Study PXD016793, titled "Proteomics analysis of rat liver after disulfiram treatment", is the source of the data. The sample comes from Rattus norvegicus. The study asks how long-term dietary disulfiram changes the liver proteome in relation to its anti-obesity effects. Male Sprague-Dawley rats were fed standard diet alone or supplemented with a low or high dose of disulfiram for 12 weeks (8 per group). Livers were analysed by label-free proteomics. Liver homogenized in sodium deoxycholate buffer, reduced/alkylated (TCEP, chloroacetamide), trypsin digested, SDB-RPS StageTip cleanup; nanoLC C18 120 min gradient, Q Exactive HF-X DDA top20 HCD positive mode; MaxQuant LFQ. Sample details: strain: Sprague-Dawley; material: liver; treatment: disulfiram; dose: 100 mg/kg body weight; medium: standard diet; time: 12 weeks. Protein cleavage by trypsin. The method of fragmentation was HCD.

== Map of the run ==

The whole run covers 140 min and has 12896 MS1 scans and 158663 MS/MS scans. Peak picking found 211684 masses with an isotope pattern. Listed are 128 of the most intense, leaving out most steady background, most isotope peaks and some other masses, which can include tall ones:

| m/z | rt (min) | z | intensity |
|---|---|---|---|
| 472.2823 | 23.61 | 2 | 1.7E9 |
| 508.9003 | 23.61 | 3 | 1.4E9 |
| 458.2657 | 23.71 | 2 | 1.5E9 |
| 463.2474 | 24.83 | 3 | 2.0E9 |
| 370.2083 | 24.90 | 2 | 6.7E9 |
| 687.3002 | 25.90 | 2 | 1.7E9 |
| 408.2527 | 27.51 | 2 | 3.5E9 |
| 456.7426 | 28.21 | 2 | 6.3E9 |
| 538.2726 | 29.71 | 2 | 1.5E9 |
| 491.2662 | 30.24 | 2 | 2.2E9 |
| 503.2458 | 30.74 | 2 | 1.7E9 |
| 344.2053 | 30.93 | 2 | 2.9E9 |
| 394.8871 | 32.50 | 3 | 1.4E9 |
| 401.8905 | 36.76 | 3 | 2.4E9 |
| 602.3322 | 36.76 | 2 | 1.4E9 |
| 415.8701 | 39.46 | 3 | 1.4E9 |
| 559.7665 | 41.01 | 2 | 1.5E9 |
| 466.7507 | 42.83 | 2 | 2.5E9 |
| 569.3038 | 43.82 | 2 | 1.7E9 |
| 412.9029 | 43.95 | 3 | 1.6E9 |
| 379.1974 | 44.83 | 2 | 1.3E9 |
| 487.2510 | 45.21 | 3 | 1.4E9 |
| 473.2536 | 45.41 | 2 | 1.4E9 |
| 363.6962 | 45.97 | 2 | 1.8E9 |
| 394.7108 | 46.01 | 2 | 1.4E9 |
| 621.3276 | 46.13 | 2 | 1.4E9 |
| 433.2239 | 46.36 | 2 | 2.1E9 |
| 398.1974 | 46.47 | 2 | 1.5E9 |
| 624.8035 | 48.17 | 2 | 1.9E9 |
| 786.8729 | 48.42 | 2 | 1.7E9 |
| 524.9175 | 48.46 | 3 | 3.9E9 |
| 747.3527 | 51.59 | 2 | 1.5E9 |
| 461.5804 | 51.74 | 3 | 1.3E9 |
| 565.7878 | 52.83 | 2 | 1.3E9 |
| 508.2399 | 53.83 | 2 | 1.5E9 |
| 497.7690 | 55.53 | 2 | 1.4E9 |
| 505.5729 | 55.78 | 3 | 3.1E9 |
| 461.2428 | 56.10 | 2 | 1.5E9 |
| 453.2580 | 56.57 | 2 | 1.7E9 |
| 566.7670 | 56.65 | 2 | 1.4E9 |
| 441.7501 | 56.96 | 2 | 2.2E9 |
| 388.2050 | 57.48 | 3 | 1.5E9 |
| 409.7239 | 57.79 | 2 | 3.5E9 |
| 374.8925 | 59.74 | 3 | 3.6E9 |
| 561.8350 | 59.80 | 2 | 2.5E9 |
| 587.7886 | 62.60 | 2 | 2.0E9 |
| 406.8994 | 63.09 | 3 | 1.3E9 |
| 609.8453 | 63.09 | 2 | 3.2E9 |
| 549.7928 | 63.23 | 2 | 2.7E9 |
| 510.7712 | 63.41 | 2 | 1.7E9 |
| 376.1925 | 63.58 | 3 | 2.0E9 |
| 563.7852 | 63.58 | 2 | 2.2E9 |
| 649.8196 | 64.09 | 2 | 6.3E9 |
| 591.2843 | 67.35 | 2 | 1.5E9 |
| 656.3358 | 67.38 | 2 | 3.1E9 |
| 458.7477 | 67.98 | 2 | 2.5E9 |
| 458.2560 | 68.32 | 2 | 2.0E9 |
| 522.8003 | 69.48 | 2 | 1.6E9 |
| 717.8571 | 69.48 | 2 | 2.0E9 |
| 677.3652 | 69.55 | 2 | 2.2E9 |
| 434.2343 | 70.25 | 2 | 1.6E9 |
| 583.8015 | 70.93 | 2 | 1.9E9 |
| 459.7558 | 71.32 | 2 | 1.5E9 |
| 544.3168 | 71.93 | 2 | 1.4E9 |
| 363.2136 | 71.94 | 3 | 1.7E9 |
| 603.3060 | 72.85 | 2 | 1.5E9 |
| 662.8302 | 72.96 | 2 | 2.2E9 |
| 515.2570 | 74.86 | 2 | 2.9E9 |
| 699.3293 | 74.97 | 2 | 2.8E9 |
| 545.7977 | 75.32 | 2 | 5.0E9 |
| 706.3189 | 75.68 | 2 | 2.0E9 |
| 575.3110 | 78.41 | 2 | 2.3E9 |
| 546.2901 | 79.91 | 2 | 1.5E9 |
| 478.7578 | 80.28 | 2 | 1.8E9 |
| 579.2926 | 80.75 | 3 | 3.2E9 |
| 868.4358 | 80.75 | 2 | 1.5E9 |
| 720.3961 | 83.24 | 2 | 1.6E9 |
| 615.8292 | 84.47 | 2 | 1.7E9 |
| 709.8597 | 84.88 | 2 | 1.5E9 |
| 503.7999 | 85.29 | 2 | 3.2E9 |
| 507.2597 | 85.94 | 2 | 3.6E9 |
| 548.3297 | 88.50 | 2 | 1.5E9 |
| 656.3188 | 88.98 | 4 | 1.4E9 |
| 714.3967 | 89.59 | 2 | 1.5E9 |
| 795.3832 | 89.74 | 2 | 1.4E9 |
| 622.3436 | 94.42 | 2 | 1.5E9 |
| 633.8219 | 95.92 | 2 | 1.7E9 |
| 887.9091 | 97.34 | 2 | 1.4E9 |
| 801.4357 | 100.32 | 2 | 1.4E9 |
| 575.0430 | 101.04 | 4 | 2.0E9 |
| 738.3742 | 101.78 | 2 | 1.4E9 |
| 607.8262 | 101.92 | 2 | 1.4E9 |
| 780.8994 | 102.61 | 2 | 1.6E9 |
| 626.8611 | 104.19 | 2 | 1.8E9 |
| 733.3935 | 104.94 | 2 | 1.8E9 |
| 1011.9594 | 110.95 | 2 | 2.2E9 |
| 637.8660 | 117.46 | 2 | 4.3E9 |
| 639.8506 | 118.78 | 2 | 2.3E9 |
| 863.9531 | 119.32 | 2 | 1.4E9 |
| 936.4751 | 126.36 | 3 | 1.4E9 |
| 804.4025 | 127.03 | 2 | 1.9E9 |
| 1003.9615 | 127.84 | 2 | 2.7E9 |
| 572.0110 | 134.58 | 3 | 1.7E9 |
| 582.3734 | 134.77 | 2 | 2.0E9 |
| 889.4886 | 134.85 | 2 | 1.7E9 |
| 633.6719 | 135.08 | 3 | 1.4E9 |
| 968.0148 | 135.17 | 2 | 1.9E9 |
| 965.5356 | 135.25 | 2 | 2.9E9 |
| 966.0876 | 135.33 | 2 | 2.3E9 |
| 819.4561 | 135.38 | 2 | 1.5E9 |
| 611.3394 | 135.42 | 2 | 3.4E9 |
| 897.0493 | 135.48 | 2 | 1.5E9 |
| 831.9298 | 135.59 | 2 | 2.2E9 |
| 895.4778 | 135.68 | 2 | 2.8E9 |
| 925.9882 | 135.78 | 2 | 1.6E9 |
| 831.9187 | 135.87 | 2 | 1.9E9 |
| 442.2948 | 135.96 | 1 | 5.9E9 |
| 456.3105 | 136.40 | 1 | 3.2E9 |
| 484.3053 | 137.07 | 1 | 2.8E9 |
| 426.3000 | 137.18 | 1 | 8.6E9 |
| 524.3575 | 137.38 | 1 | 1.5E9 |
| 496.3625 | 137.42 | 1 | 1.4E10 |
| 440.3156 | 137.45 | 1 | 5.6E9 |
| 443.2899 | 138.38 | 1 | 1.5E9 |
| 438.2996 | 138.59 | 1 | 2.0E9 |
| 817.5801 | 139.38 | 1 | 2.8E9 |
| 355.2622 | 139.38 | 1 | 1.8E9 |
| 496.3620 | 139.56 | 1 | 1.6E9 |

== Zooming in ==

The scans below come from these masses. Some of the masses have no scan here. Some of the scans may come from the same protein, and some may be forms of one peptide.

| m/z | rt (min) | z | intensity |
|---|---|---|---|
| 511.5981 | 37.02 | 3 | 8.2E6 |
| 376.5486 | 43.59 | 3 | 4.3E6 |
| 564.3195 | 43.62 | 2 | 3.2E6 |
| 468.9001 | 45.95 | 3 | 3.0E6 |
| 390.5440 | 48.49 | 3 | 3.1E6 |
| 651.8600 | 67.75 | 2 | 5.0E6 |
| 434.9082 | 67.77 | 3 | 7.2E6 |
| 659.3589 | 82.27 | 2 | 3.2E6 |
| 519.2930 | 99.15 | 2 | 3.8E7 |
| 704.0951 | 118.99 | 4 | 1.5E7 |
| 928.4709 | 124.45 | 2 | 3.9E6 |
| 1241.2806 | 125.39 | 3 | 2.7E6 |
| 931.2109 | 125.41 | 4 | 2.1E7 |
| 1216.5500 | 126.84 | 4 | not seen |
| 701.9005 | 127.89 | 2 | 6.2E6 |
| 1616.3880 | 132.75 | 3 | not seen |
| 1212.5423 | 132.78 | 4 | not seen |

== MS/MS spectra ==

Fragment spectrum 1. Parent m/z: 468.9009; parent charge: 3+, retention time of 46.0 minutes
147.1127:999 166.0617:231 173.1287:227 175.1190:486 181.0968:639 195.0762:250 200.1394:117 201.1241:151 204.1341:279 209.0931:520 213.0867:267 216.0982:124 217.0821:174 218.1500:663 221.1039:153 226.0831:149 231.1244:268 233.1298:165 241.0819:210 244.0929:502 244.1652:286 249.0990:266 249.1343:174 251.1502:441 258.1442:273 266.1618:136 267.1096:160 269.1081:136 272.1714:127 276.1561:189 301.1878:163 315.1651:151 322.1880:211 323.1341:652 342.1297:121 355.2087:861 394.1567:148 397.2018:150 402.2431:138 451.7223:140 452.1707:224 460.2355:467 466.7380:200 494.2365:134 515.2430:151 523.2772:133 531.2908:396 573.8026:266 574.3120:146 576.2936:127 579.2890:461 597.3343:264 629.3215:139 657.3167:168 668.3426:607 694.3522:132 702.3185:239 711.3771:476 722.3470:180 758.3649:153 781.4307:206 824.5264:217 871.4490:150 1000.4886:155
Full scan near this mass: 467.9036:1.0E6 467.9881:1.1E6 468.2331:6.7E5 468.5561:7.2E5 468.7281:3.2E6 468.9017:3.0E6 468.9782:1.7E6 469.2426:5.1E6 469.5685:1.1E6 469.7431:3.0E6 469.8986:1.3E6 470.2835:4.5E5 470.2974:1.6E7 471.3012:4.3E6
Annotated peaks:
147.11,y1 +K
276.16,y2 +E
466.74,y7++
523.28,y8++ +L
573.80,y9++ +T
629.32,b5
315.17,b5++
758.36,b6 +E
258.14,y2-H2O
241.08,b2-H2O
342.13,b3-H2O
Best candidate: EETLREEELEK (prob. 0.99)
Further peaks fit a co-eluting peptide: KHMPYTDAM[+15.9949]IHEVQR (4+, m/z 468.73): y1 175.12, b2 266.16, b3 397.20, y3 402.24, y4 531.29, b5 657.32, y5 668.34, y6 781.43

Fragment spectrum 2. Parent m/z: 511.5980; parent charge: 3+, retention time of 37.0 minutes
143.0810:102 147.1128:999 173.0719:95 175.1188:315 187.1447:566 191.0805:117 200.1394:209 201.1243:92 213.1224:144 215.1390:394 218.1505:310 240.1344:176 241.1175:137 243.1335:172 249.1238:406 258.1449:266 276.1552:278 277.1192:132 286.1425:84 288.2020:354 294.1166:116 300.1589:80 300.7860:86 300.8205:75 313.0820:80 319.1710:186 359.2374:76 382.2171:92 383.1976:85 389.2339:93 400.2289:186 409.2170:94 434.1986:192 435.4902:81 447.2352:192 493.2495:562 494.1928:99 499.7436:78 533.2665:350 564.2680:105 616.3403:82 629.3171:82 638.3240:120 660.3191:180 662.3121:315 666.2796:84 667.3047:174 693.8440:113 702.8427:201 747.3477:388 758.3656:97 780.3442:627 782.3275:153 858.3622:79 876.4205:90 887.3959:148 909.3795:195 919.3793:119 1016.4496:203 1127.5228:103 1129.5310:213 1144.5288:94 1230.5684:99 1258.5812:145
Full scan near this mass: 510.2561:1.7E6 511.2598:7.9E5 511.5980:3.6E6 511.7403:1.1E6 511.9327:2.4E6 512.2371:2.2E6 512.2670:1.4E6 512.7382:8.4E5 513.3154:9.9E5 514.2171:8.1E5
Annotated peaks:
147.11,y1 +K
276.16,y2 +E
389.23,y3 +L
638.32,y10++
702.84,y11++ +E
258.14,b2 +KE
1144.53,b9
629.32,b10++ +L
693.84,b11++ +E
758.37,y6-H2O
240.13,b2-H2O
241.12,b2-NH3
499.74,b8-NH3++
1127.52,b9-NH3
564.27,b9-NH3++
Best candidate: KEETLREEELEK (prob. 0.70)

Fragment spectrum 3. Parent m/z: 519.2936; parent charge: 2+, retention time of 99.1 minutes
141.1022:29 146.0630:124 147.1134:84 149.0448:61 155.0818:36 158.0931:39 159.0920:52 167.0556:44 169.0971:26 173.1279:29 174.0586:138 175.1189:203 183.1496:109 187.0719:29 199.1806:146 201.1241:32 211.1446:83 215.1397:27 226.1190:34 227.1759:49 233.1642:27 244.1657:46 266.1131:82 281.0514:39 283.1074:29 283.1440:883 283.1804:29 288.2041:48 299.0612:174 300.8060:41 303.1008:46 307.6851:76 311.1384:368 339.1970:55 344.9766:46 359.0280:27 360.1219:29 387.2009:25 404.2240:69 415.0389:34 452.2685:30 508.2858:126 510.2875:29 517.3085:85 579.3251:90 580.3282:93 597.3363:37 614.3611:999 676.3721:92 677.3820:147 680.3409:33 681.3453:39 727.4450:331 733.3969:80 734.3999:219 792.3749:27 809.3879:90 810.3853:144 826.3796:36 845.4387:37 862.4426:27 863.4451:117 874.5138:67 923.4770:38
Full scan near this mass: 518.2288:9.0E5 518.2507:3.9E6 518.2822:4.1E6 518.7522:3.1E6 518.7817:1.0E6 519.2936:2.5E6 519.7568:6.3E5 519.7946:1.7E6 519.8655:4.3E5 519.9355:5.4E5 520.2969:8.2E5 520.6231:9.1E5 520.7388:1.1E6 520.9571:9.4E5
Annotated peaks:
175.12,y1 +R
404.22,y3 +QT
517.31,y4 +I
614.36,y5 +P
307.69,y5++
727.45,y6 +L
874.51,y7 +F
311.14,b2 +YF
158.09,y1-NH3
387.20,y3-NH3
597.34,y5-NH3
283.14,a2
510.29,p-H2O++
183.15,int. LP-CO
211.14,int. LP
Best candidate: YFLPIQTR (prob. 0.99)

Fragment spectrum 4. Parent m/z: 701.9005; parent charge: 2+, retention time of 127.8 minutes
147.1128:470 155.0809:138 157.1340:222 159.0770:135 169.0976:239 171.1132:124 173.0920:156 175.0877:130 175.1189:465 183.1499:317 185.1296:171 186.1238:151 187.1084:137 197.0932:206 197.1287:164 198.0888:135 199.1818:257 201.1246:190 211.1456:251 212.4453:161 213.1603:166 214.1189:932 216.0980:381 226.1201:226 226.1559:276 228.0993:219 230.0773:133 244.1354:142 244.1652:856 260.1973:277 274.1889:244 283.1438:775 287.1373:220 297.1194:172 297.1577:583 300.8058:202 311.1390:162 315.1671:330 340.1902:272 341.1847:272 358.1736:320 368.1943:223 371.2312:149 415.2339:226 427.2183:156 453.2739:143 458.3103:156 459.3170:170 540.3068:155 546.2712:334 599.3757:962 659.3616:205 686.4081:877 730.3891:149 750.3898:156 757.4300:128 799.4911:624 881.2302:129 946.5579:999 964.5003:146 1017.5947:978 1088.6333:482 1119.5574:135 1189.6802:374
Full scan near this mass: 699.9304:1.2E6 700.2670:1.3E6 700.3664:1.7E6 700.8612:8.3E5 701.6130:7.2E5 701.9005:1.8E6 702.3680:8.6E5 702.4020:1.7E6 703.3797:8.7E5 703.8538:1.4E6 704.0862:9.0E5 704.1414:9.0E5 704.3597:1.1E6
Annotated peaks:
147.11,y1 +K
260.20,y2 +L
599.38,y5 +PLE
686.41,y6 +S
799.49,y7 +L
946.56,y8 +F
1017.59,y9 +A
1088.63,y10 +A
1189.68,y11 +T
214.12,b2 +VN
315.17,b3 +T
371.23,y3-H2O
197.09,b2-NH3
297.16,b3-H2O
368.19,b4-H2O
186.12,a2
155.08,int. TA-H2O
173.09,int. TA
183.15,int. PL-CO
198.09,int. NT-H2O
201.12,int. LS
211.15,int. PL
216.10,int. NT
287.14,int. NTA
358.17,int. NTAA
427.22,int. SPLE
453.27,int. PLEL
Best candidate: VNTAAFLSPLELK (prob. 0.99)

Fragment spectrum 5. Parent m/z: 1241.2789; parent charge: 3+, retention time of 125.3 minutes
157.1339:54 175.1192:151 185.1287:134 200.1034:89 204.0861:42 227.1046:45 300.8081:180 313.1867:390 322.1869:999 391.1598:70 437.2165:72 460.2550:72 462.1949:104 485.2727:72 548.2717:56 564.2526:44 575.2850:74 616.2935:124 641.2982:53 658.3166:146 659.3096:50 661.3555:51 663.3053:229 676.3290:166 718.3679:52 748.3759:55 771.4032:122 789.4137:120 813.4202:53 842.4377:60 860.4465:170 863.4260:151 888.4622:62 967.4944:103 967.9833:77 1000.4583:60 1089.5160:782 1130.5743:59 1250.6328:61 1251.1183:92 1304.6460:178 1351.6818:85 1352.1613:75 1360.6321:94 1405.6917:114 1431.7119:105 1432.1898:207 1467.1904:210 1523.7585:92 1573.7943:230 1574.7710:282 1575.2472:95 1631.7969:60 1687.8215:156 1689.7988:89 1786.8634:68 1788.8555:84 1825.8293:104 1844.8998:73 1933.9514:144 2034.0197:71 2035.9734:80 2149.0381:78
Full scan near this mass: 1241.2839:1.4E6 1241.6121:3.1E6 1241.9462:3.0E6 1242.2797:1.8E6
Annotated peaks:
175.12,y1 +R
322.19,y2 +F
437.22,y3 +D
663.31,y5 +PE
863.43,y7 +SL
1089.52,y9 +PE
1304.65,y11 +SK
1405.69,y12 +T
1573.79,y14 +PA
1687.82,y15 +N
1786.86,y16 +V
1933.95,y17 +F
967.49,y17++
1250.63,y23++
1351.68,y25++ +TT
1431.71,y26++ +C[+57.0215]
1467.19,y27++ +A
1523.76,y28++ +L
1631.80,y30++ +DT
185.13,b2 +LA
313.19,b3 +Q
460.26,b4 +F
575.29,b5 +D
676.33,b6 +T
789.41,b7 +L
860.45,b8 +A
1689.80,b16
1788.86,b17 +V
2149.04,b20 +FVN
658.32,b6-H2O
659.31,b6-NH3
771.40,b7-H2O
842.44,b8-H2O
157.13,a2
200.10,int. AQ
227.10,int. PE
391.16,int. QFD
462.19,int. AQFD
485.27,int. PATSK
Best candidate: LAQFDTLAC[+57.0215]TTGSSVHVFVNPATSKPESLPEDFR (prob. 0.99)

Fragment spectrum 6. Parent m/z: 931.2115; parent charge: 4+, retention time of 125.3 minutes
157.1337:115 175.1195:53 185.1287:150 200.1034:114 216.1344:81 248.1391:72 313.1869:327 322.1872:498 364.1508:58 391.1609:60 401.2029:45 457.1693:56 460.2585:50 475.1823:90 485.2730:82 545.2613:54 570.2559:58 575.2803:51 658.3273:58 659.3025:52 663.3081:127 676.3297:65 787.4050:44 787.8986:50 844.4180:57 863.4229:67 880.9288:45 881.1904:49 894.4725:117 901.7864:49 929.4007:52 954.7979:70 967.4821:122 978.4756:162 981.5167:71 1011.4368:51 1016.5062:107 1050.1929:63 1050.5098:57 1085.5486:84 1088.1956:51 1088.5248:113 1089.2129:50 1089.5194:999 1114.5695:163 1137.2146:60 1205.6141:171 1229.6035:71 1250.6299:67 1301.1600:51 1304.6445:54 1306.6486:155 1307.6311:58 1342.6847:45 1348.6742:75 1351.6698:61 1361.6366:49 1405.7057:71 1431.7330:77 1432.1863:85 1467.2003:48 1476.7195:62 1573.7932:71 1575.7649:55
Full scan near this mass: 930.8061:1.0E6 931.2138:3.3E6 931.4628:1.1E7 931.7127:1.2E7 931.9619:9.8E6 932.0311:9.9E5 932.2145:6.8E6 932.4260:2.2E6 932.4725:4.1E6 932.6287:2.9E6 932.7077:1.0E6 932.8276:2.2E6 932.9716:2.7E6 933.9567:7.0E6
The same neutral mass as scan 5, in a different charge state and at about the same time. Shared peaks include scan 5's y9, y11, y12, y14, y17++, y23++, y25++ and y27++.
Annotated peaks:
175.12,y1 +R
322.19,y2 +F
663.31,y5 +PED
863.42,y7 +SL
1089.52,y9 +PE
545.26,y9++
1304.64,y11 +SK
1405.71,y12 +T
1476.72,y13 +A
1573.79,y14 +P
787.41,y14++
844.42,y15++ +N
967.48,y17++ +FV
1085.55,y19++ +HV
1250.63,y23++
1301.16,y24++ +T
1351.67,y25++ +T
954.80,y26+++ +C[+57.0215]
1467.20,y27++ +A
978.48,y27+++
1088.20,y30+++ +DTL
1137.21,y31+++ +F
185.13,b2 +LA
313.19,b3 +Q
460.26,b4 +F
575.28,b5 +D
676.33,b6 +T
1342.68,y25-H2O++
658.33,b6-H2O
659.30,b6-NH3
157.13,a2
200.10,int. AQ
216.13,int. SK
364.15,int. FDT
391.16,int. QFD
401.20,int. DTLA
485.27,int. PATSK
1088.52,y30+++ 13C
Best candidate: LAQFDTLAC[+57.0215]TTGSSVHVFVNPATSKPESLPEDFR (prob. 0.99)

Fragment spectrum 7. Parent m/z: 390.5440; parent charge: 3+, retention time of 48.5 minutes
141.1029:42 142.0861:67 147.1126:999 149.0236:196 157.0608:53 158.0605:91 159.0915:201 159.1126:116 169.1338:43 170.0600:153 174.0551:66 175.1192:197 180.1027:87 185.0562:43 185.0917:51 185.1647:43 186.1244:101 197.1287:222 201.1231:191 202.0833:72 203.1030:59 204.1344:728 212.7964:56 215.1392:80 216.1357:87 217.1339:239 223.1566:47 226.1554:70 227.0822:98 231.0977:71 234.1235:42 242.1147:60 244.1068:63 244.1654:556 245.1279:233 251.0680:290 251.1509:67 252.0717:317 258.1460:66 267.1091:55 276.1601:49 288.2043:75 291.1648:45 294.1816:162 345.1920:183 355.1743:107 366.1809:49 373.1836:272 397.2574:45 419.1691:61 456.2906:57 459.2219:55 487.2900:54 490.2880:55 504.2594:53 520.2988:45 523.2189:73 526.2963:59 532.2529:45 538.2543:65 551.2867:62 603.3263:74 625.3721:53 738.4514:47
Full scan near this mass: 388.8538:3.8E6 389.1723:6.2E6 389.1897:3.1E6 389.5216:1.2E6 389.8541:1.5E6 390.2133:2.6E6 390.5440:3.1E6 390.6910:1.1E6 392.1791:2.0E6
Annotated peaks:
147.11,y1 +K
397.26,y3 +HI
526.30,y4 +E
625.37,y5 +V
738.45,y6 +I
202.08,b2 +SN
185.06,b2-NH3
Best candidate: SNTEIVEHIK (prob. 0.99)

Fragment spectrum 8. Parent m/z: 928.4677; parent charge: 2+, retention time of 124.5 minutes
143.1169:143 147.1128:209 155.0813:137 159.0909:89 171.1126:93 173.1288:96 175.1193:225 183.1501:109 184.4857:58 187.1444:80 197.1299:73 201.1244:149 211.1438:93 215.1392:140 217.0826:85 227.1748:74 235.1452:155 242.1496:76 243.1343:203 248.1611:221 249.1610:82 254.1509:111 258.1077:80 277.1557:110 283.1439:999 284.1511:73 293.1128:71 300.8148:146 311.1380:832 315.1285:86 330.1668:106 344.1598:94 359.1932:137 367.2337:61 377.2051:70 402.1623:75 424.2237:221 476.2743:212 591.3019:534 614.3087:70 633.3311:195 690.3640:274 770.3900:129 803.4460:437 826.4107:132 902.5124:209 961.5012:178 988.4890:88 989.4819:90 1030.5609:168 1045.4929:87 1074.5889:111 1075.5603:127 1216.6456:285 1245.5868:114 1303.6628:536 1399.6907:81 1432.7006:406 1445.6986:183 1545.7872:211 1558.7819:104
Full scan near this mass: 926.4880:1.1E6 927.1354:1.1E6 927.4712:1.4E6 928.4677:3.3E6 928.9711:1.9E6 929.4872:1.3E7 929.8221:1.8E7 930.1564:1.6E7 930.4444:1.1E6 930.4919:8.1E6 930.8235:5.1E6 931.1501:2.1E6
Annotated peaks:
147.11,y1 +K
248.16,y2 +T
377.21,y3 +E
476.27,y4 +V
591.30,y5 +D
690.36,y6 +V
803.45,y7 +L
902.51,y8 +V
1030.56,y9 +Q
1216.65,y11 +GE
1303.66,y12 +S
1432.70,y13 +E
1545.79,y14 +L
311.14,b2 +FY
424.22,b3 +L
359.19,y3-H2O
283.14,a2
215.14,int. LE-CO
217.08,int. ES
243.13,int. LE
249.16,int. YL-CO
258.11,int. EQ
277.16,int. YL
315.13,int. GEQ
330.17,int. LES
402.16,int. SGEQ
Best candidate: FYLESGEQVLVDVETK (prob. 0.99)

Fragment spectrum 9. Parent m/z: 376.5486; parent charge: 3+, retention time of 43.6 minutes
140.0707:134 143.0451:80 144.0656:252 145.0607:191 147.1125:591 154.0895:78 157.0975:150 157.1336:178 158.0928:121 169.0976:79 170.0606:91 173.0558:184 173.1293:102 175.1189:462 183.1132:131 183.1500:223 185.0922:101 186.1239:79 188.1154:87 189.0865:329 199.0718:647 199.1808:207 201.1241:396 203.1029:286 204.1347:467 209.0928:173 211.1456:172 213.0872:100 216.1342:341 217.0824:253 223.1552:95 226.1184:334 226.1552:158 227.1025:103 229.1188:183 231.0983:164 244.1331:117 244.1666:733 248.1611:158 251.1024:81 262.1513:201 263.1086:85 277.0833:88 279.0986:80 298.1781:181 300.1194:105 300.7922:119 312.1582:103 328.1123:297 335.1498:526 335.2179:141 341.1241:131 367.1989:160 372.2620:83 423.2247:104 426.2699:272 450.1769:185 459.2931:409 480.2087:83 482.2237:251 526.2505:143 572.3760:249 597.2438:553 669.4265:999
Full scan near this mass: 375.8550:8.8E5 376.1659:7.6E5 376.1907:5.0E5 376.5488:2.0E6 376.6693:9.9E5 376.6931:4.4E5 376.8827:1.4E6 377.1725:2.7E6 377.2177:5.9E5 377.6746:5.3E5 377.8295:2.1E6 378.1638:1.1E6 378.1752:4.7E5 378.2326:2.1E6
Annotated peaks:
147.11,y1 +K
244.17,y2 +P
372.26,y3 +K
459.29,y4 +S
572.38,y5 +L
669.43,y6 +P
335.22,y6++
229.12,b2 +ID
226.16,y2-H2O
312.16,b3-H2O
201.12,a2
298.18,int. PLS
426.27,int. PLSK
Best candidate: IDTEPLSKPK (prob. 0.99)

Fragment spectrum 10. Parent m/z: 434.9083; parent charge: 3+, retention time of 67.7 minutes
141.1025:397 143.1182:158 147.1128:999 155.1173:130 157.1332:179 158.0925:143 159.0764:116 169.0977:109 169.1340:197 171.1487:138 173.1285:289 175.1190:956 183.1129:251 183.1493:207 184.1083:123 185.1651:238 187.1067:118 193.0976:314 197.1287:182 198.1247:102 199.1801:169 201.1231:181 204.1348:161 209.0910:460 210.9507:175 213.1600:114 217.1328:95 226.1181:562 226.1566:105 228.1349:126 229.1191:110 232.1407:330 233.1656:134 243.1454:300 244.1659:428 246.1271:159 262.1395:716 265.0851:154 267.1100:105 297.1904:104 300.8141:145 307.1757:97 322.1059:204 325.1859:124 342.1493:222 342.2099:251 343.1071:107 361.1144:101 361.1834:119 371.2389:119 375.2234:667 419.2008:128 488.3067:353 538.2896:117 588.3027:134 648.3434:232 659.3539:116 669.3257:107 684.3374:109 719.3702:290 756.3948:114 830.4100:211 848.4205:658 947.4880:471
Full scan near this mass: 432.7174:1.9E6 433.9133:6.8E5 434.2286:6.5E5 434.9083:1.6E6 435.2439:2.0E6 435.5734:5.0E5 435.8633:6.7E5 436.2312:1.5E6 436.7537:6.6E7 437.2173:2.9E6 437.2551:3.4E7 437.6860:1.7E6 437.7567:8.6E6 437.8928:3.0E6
Annotated peaks:
147.11,y1 +K
262.14,y2 +D
375.22,y3 +L
488.31,y4 +L
648.34,y5 +C[+57.0215]
719.37,y6 +A
848.42,y7 +E
947.49,y8 +V
538.29,y9++ +K
228.13,b2 +LN
830.41,y7-H2O
343.11,int. EAC[+57.0215]-H2O
361.11,int. EAC[+57.0215]
Best candidate: LNKVEAC[+57.0215]LLDK (prob. 0.99)

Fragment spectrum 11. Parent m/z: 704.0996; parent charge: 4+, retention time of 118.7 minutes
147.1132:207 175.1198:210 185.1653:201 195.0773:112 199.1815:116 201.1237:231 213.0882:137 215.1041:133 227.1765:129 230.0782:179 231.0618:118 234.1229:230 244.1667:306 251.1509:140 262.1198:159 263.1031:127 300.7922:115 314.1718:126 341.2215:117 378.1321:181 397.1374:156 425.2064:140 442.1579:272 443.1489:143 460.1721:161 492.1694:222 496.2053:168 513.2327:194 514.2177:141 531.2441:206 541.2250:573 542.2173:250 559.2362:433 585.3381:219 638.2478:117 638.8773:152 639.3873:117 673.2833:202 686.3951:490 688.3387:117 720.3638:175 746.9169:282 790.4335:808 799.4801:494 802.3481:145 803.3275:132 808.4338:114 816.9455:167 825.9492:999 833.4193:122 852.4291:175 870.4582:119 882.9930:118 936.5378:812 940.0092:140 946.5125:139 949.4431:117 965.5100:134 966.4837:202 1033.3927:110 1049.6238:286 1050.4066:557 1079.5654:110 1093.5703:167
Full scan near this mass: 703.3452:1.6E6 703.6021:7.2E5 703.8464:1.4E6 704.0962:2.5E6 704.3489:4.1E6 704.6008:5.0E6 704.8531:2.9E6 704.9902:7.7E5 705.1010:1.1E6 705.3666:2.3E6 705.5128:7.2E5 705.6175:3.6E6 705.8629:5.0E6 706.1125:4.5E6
Annotated peaks:
147.11,y1 +K
244.17,y2 +P
686.40,y6
799.48,y7 +L
936.54,y8 +H
1049.62,y9 +L
638.88,y11++ +NL
746.92,y13++ +SE
790.43,y14++ +S
825.95,y15++ +A
940.01,y17++ +DI
460.17,b4
559.24,b5 +V
673.28,b6 +N
1050.41,b9 +FDD
816.95,y15-H2O++
213.09,b2-H2O
442.16,b4-H2O
541.23,b5-H2O
542.22,b5-NH3
802.35,b7-H2O
803.33,b7-NH3
531.24,a5
199.18,int. LL-CO
227.18,int. LL
230.08,int. DN
231.06,int. DD
234.12,int. NF-CO
251.15,int. LH
262.12,int. NF
263.10,int. FD
341.22,int. NLL
378.13,int. FDD
Best candidate: ETDNVNFDDIASSENLLHLTANRPK (prob. 0.99)

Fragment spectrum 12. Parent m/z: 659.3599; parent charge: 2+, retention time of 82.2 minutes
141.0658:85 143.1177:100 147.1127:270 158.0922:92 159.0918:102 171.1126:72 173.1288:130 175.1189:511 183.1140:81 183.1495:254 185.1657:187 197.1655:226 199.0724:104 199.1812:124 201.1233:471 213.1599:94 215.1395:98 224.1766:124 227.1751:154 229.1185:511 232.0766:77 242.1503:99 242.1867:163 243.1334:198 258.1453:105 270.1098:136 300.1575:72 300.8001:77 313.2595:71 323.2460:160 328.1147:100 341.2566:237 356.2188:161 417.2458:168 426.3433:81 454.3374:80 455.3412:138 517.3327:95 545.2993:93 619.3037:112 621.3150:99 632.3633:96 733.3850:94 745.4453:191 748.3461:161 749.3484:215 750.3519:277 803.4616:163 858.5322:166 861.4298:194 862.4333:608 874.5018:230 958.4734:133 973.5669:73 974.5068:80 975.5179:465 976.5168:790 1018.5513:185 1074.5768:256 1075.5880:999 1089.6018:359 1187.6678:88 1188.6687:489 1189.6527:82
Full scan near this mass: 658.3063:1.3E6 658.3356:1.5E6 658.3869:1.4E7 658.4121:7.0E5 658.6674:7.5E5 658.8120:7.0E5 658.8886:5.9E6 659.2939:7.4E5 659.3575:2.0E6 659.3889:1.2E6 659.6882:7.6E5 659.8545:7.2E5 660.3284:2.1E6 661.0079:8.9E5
Annotated peaks:
147.11,y1 +K
517.33,y4 +KLE
632.36,y5 +D
745.45,y6 +L
858.53,y7 +L
1018.55,y8 +C[+57.0215]
1089.60,y9 +A
545.30,y9++
229.12,b2 +VE
300.16,b3 +A
258.15,y2-H2O
201.12,a2
Best candidate: VEAC[+57.0215]LLDKLEK (prob. 0.99)

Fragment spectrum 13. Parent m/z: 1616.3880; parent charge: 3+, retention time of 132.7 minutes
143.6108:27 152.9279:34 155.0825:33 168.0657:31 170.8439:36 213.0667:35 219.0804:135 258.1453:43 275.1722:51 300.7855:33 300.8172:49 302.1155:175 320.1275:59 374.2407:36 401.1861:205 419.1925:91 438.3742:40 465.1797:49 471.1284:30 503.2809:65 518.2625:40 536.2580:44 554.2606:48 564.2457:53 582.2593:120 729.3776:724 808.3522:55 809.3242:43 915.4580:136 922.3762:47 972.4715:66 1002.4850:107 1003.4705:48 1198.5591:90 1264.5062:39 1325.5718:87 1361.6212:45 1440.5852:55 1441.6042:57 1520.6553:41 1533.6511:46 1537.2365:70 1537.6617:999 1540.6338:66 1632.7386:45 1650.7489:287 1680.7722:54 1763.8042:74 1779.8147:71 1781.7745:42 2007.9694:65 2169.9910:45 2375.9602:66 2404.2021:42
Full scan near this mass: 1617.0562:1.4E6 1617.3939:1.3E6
Annotated peaks:
275.17,y2 +QK
374.24,y3 +V
503.28,y4 +E
729.38,y6 +PE
915.46,y7 +W
1002.49,y8 +S
1325.57,y10 +C[+57.0215]Y
1440.59,y11 +D
1537.66,y12 +P
1650.75,y13 +L
1763.80,y14 +I
2169.99,y17 +YDQ
219.08,b2 +M[+15.9949]A
320.13,b3 +T
419.19,b4 +V
582.26,b5 +Y
808.35,b7 +PE
1680.77,b14
1779.81,b15 +V
258.15,y2-NH3
1520.66,y12-NH3
1632.74,y13-H2O
155.08,b2-CH4SO
302.12,b3-H2O
401.19,b4-H2O
518.26,b5-CH4SO
564.25,b5-H2O
1533.65,b26-H2O++
554.26,a5
Best candidate: M[+15.9949]ATVYPEPQNKEEFVSSQMYSTNYDQILPDC[+57.0215]YSWPEEVQK (prob. 0.90)

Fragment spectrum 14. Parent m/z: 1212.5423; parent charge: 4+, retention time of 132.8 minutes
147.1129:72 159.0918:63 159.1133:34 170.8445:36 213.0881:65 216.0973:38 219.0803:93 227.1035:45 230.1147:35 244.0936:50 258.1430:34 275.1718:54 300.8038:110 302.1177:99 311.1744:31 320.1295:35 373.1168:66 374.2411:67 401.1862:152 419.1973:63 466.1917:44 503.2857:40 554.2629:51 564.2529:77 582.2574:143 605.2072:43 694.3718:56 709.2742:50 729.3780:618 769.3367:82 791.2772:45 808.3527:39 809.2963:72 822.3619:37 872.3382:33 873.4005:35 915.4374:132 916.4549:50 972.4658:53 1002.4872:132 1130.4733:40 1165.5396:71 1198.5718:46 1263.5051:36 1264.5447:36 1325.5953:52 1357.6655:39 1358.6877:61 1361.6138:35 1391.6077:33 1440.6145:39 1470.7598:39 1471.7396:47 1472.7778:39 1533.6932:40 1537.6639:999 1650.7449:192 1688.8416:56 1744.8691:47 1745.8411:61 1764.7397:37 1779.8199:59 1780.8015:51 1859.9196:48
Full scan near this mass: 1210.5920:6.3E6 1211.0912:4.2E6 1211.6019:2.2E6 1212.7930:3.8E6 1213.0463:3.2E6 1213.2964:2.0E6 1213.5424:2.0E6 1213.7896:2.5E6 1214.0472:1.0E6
The same neutral mass as scan 13, in a different charge state and at about the same time. The peaks in common include that scan's y3, y4, y6, y8, y10, y11, y12 and y13.
Annotated peaks:
147.11,y1 +K
275.17,y2 +Q
374.24,y3 +V
503.29,y4 +E
729.38,y6 +PE
1002.49,y8 +SW
1165.54,y9 +Y
1325.60,y10 +C[+57.0215]
1440.61,y11 +D
1537.66,y12 +P
769.34,y12++
1650.74,y13 +L
219.08,b2 +M[+15.9949]A
320.13,b3 +T
419.20,b4 +V
582.26,b5 +Y
808.35,b7 +PE
1533.69,b13
1779.82,b15 +FV
258.14,y2-NH3
1745.84,y14-H2O
302.12,b3-H2O
401.19,b4-H2O
564.25,b5-H2O
1130.47,b10-NH3
554.26,a5
213.09,int. PD
216.10,int. SQ
227.10,int. PE
244.09,int. DQ
373.12,int. PDC[+57.0215]
466.19,int. YSTN
809.30,int. PDC[+57.0215]YSW
159.09,W immonium
Best candidate: M[+15.9949]ATVYPEPQNKEEFVSSQMYSTNYDQILPDC[+57.0215]YSWPEEVQK (prob. 0.90)

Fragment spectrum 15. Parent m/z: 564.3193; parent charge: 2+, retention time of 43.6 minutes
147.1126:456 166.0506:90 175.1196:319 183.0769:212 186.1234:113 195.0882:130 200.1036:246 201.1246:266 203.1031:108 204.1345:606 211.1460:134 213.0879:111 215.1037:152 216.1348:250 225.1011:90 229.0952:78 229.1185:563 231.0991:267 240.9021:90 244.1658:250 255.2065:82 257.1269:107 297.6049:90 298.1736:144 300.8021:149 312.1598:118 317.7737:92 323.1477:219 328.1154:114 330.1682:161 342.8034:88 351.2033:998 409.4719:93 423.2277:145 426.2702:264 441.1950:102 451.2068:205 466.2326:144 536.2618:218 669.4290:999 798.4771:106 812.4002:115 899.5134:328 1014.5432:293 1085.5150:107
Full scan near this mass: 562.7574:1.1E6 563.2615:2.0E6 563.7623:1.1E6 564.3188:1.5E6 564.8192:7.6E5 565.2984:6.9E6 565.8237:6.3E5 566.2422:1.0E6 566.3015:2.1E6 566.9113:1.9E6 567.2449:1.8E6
Same neutral mass as scan 9, in a different charge state and at about the same time. Shared peaks include scan 9's b2, y1, y2 and y6.
Annotated peaks:
147.11,y1 +K
244.17,y2 +P
669.43,y6
798.48,y7 +E
899.51,y8 +T
1014.54,y9 +D
229.12,b2 +ID
330.17,b3 +T
312.16,b3-H2O
441.20,b4-H2O
201.12,a2
298.17,int. PLS
426.27,int. PLSK
Best candidate: IDTEPLSKPK (prob. 0.99)

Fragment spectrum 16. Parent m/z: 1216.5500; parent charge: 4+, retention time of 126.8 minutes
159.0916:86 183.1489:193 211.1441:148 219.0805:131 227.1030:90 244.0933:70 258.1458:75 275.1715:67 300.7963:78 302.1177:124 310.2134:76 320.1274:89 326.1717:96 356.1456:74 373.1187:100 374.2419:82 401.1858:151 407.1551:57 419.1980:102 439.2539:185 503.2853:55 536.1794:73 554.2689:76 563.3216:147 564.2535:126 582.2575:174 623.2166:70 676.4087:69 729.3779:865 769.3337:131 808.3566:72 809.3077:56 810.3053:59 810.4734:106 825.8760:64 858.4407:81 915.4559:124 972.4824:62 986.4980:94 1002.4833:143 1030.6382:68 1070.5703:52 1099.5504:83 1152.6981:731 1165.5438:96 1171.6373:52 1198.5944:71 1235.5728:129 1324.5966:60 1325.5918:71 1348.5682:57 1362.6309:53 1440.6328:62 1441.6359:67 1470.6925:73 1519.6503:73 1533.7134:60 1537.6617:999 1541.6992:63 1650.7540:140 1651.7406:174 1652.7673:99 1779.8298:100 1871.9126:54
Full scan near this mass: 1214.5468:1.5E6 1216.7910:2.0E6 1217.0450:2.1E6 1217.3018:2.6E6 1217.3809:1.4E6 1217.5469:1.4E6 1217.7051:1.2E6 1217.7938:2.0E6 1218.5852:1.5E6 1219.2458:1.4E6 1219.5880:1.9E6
Against scan 13, the neutral mass is about 16.03 Da heavier. Recurring here: scan 13's y3, y4, y6, y7, y8, y10, y12 and y13.
Annotated peaks:
275.17,y2 +QK
374.24,y3 +V
503.29,y4 +E
729.38,y6 +PE
915.46,y7 +W
1002.48,y8 +S
1165.54,y9 +Y
1325.59,y10 +C[+57.0215]
1440.63,y11 +D
1537.66,y12 +P
769.33,y12++
1650.75,y13 +L
825.88,y13++
219.08,b2 +M[+15.9949]A
320.13,b3 +T
419.20,b4 +V
582.26,b5 +Y
808.36,b7 +PE
1533.71,b13
1779.83,b15 +FV
258.15,y2-NH3
1519.65,y12-H2O
302.12,b3-H2O
401.19,b4-H2O
564.25,b5-H2O
554.27,a5
183.15,int. LP-CO
211.14,int. LP
227.10,int. PE
244.09,int. DQ
326.17,int. LPD
356.15,int. PEE
373.12,int. PDC[+57.0215]
407.16,int. YDQ
439.25,int. ILPD
536.18,int. PDC[+57.0215]Y
623.22,int. PDC[+57.0215]YS
159.09,W immonium
1441.64,y11 13C
Best candidate: M[+15.9949]ATVYPEPQNKEEFVSSQM[+15.9949]YSTNYDQILPDC[+57.0215]YSWPEEVQK (prob. 0.90)

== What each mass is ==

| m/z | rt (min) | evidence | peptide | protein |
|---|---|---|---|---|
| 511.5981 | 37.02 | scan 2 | KEETLREEELEK (uncertain) | Mrps25, if the peptide is right |
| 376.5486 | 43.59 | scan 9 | IDTEPLSKPK | Cd2ap |
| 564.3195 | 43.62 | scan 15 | IDTEPLSKPK | Cd2ap |
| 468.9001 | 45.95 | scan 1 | EETLREEELEK | Mrps25 |
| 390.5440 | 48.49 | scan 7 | SNTEIVEHIK | Mrps25 |
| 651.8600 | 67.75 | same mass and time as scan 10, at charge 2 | LNKVEAC[+57.0215]LLDK | Ifi30 |
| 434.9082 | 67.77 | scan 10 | LNKVEAC[+57.0215]LLDK | Ifi30 |
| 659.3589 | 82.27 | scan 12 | VEAC[+57.0215]LLDKLEK | Ifi30 |
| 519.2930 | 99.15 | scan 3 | YFLPIQTR | Them7 |
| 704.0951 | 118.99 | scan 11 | ETDNVNFDDIASSENLLHLTANRPK | Cd2ap |
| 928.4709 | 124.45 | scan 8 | FYLESGEQVLVDVETK | Mrps25 |
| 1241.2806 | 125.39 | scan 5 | LAQFDTLAC[+57.0215]TTGSSVHVFVNPATSKPESLPEDFR | Them7 |
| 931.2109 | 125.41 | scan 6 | LAQFDTLAC[+57.0215]TTGSSVHVFVNPATSKPESLPEDFR | Them7 |
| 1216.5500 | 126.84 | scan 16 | M[+15.9949]ATVYPEPQNKEEFVSSQM[+15.9949]YSTNYDQILPDC[+57.0215]YSWPEEVQK | Me1 |
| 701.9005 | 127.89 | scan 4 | VNTAAFLSPLELK | Cd2ap |
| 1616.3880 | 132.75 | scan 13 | M[+15.9949]ATVYPEPQNKEEFVSSQMYSTNYDQILPDC[+57.0215]YSWPEEVQK | Me1 |
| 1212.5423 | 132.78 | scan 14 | M[+15.9949]ATVYPEPQNKEEFVSSQMYSTNYDQILPDC[+57.0215]YSWPEEVQK | Me1 |

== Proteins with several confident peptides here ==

- Scans 1, 7 and 8: 3 peptides of Small ribosomal subunit protein mS25 (Mrps25, Q4QR80). These scans cover residues 78-103 and 110-120 of its 171 residues. Scan 2 may belong here too.
- Scans 3, 5 and 6: 2 peptides of Thioesterase superfamily member 7 (Them7, A0A0G2JYZ9). These scans cover residues 62-69 and 180-213 of its 223 residues.
- Scans 4, 9, 11 and 15: 3 peptides of CD2-associated protein (Cd2ap, F1LRS8). These scans cover residues 437-446, 471-495 and 556-568 of its 637 residues.
- Scans 10 and 12: 2 peptides of Gamma-interferon-inducible lysosomal thiol reductase (Ifi30, Q499T2). These scans cover residues 123-136 of its 248 residues.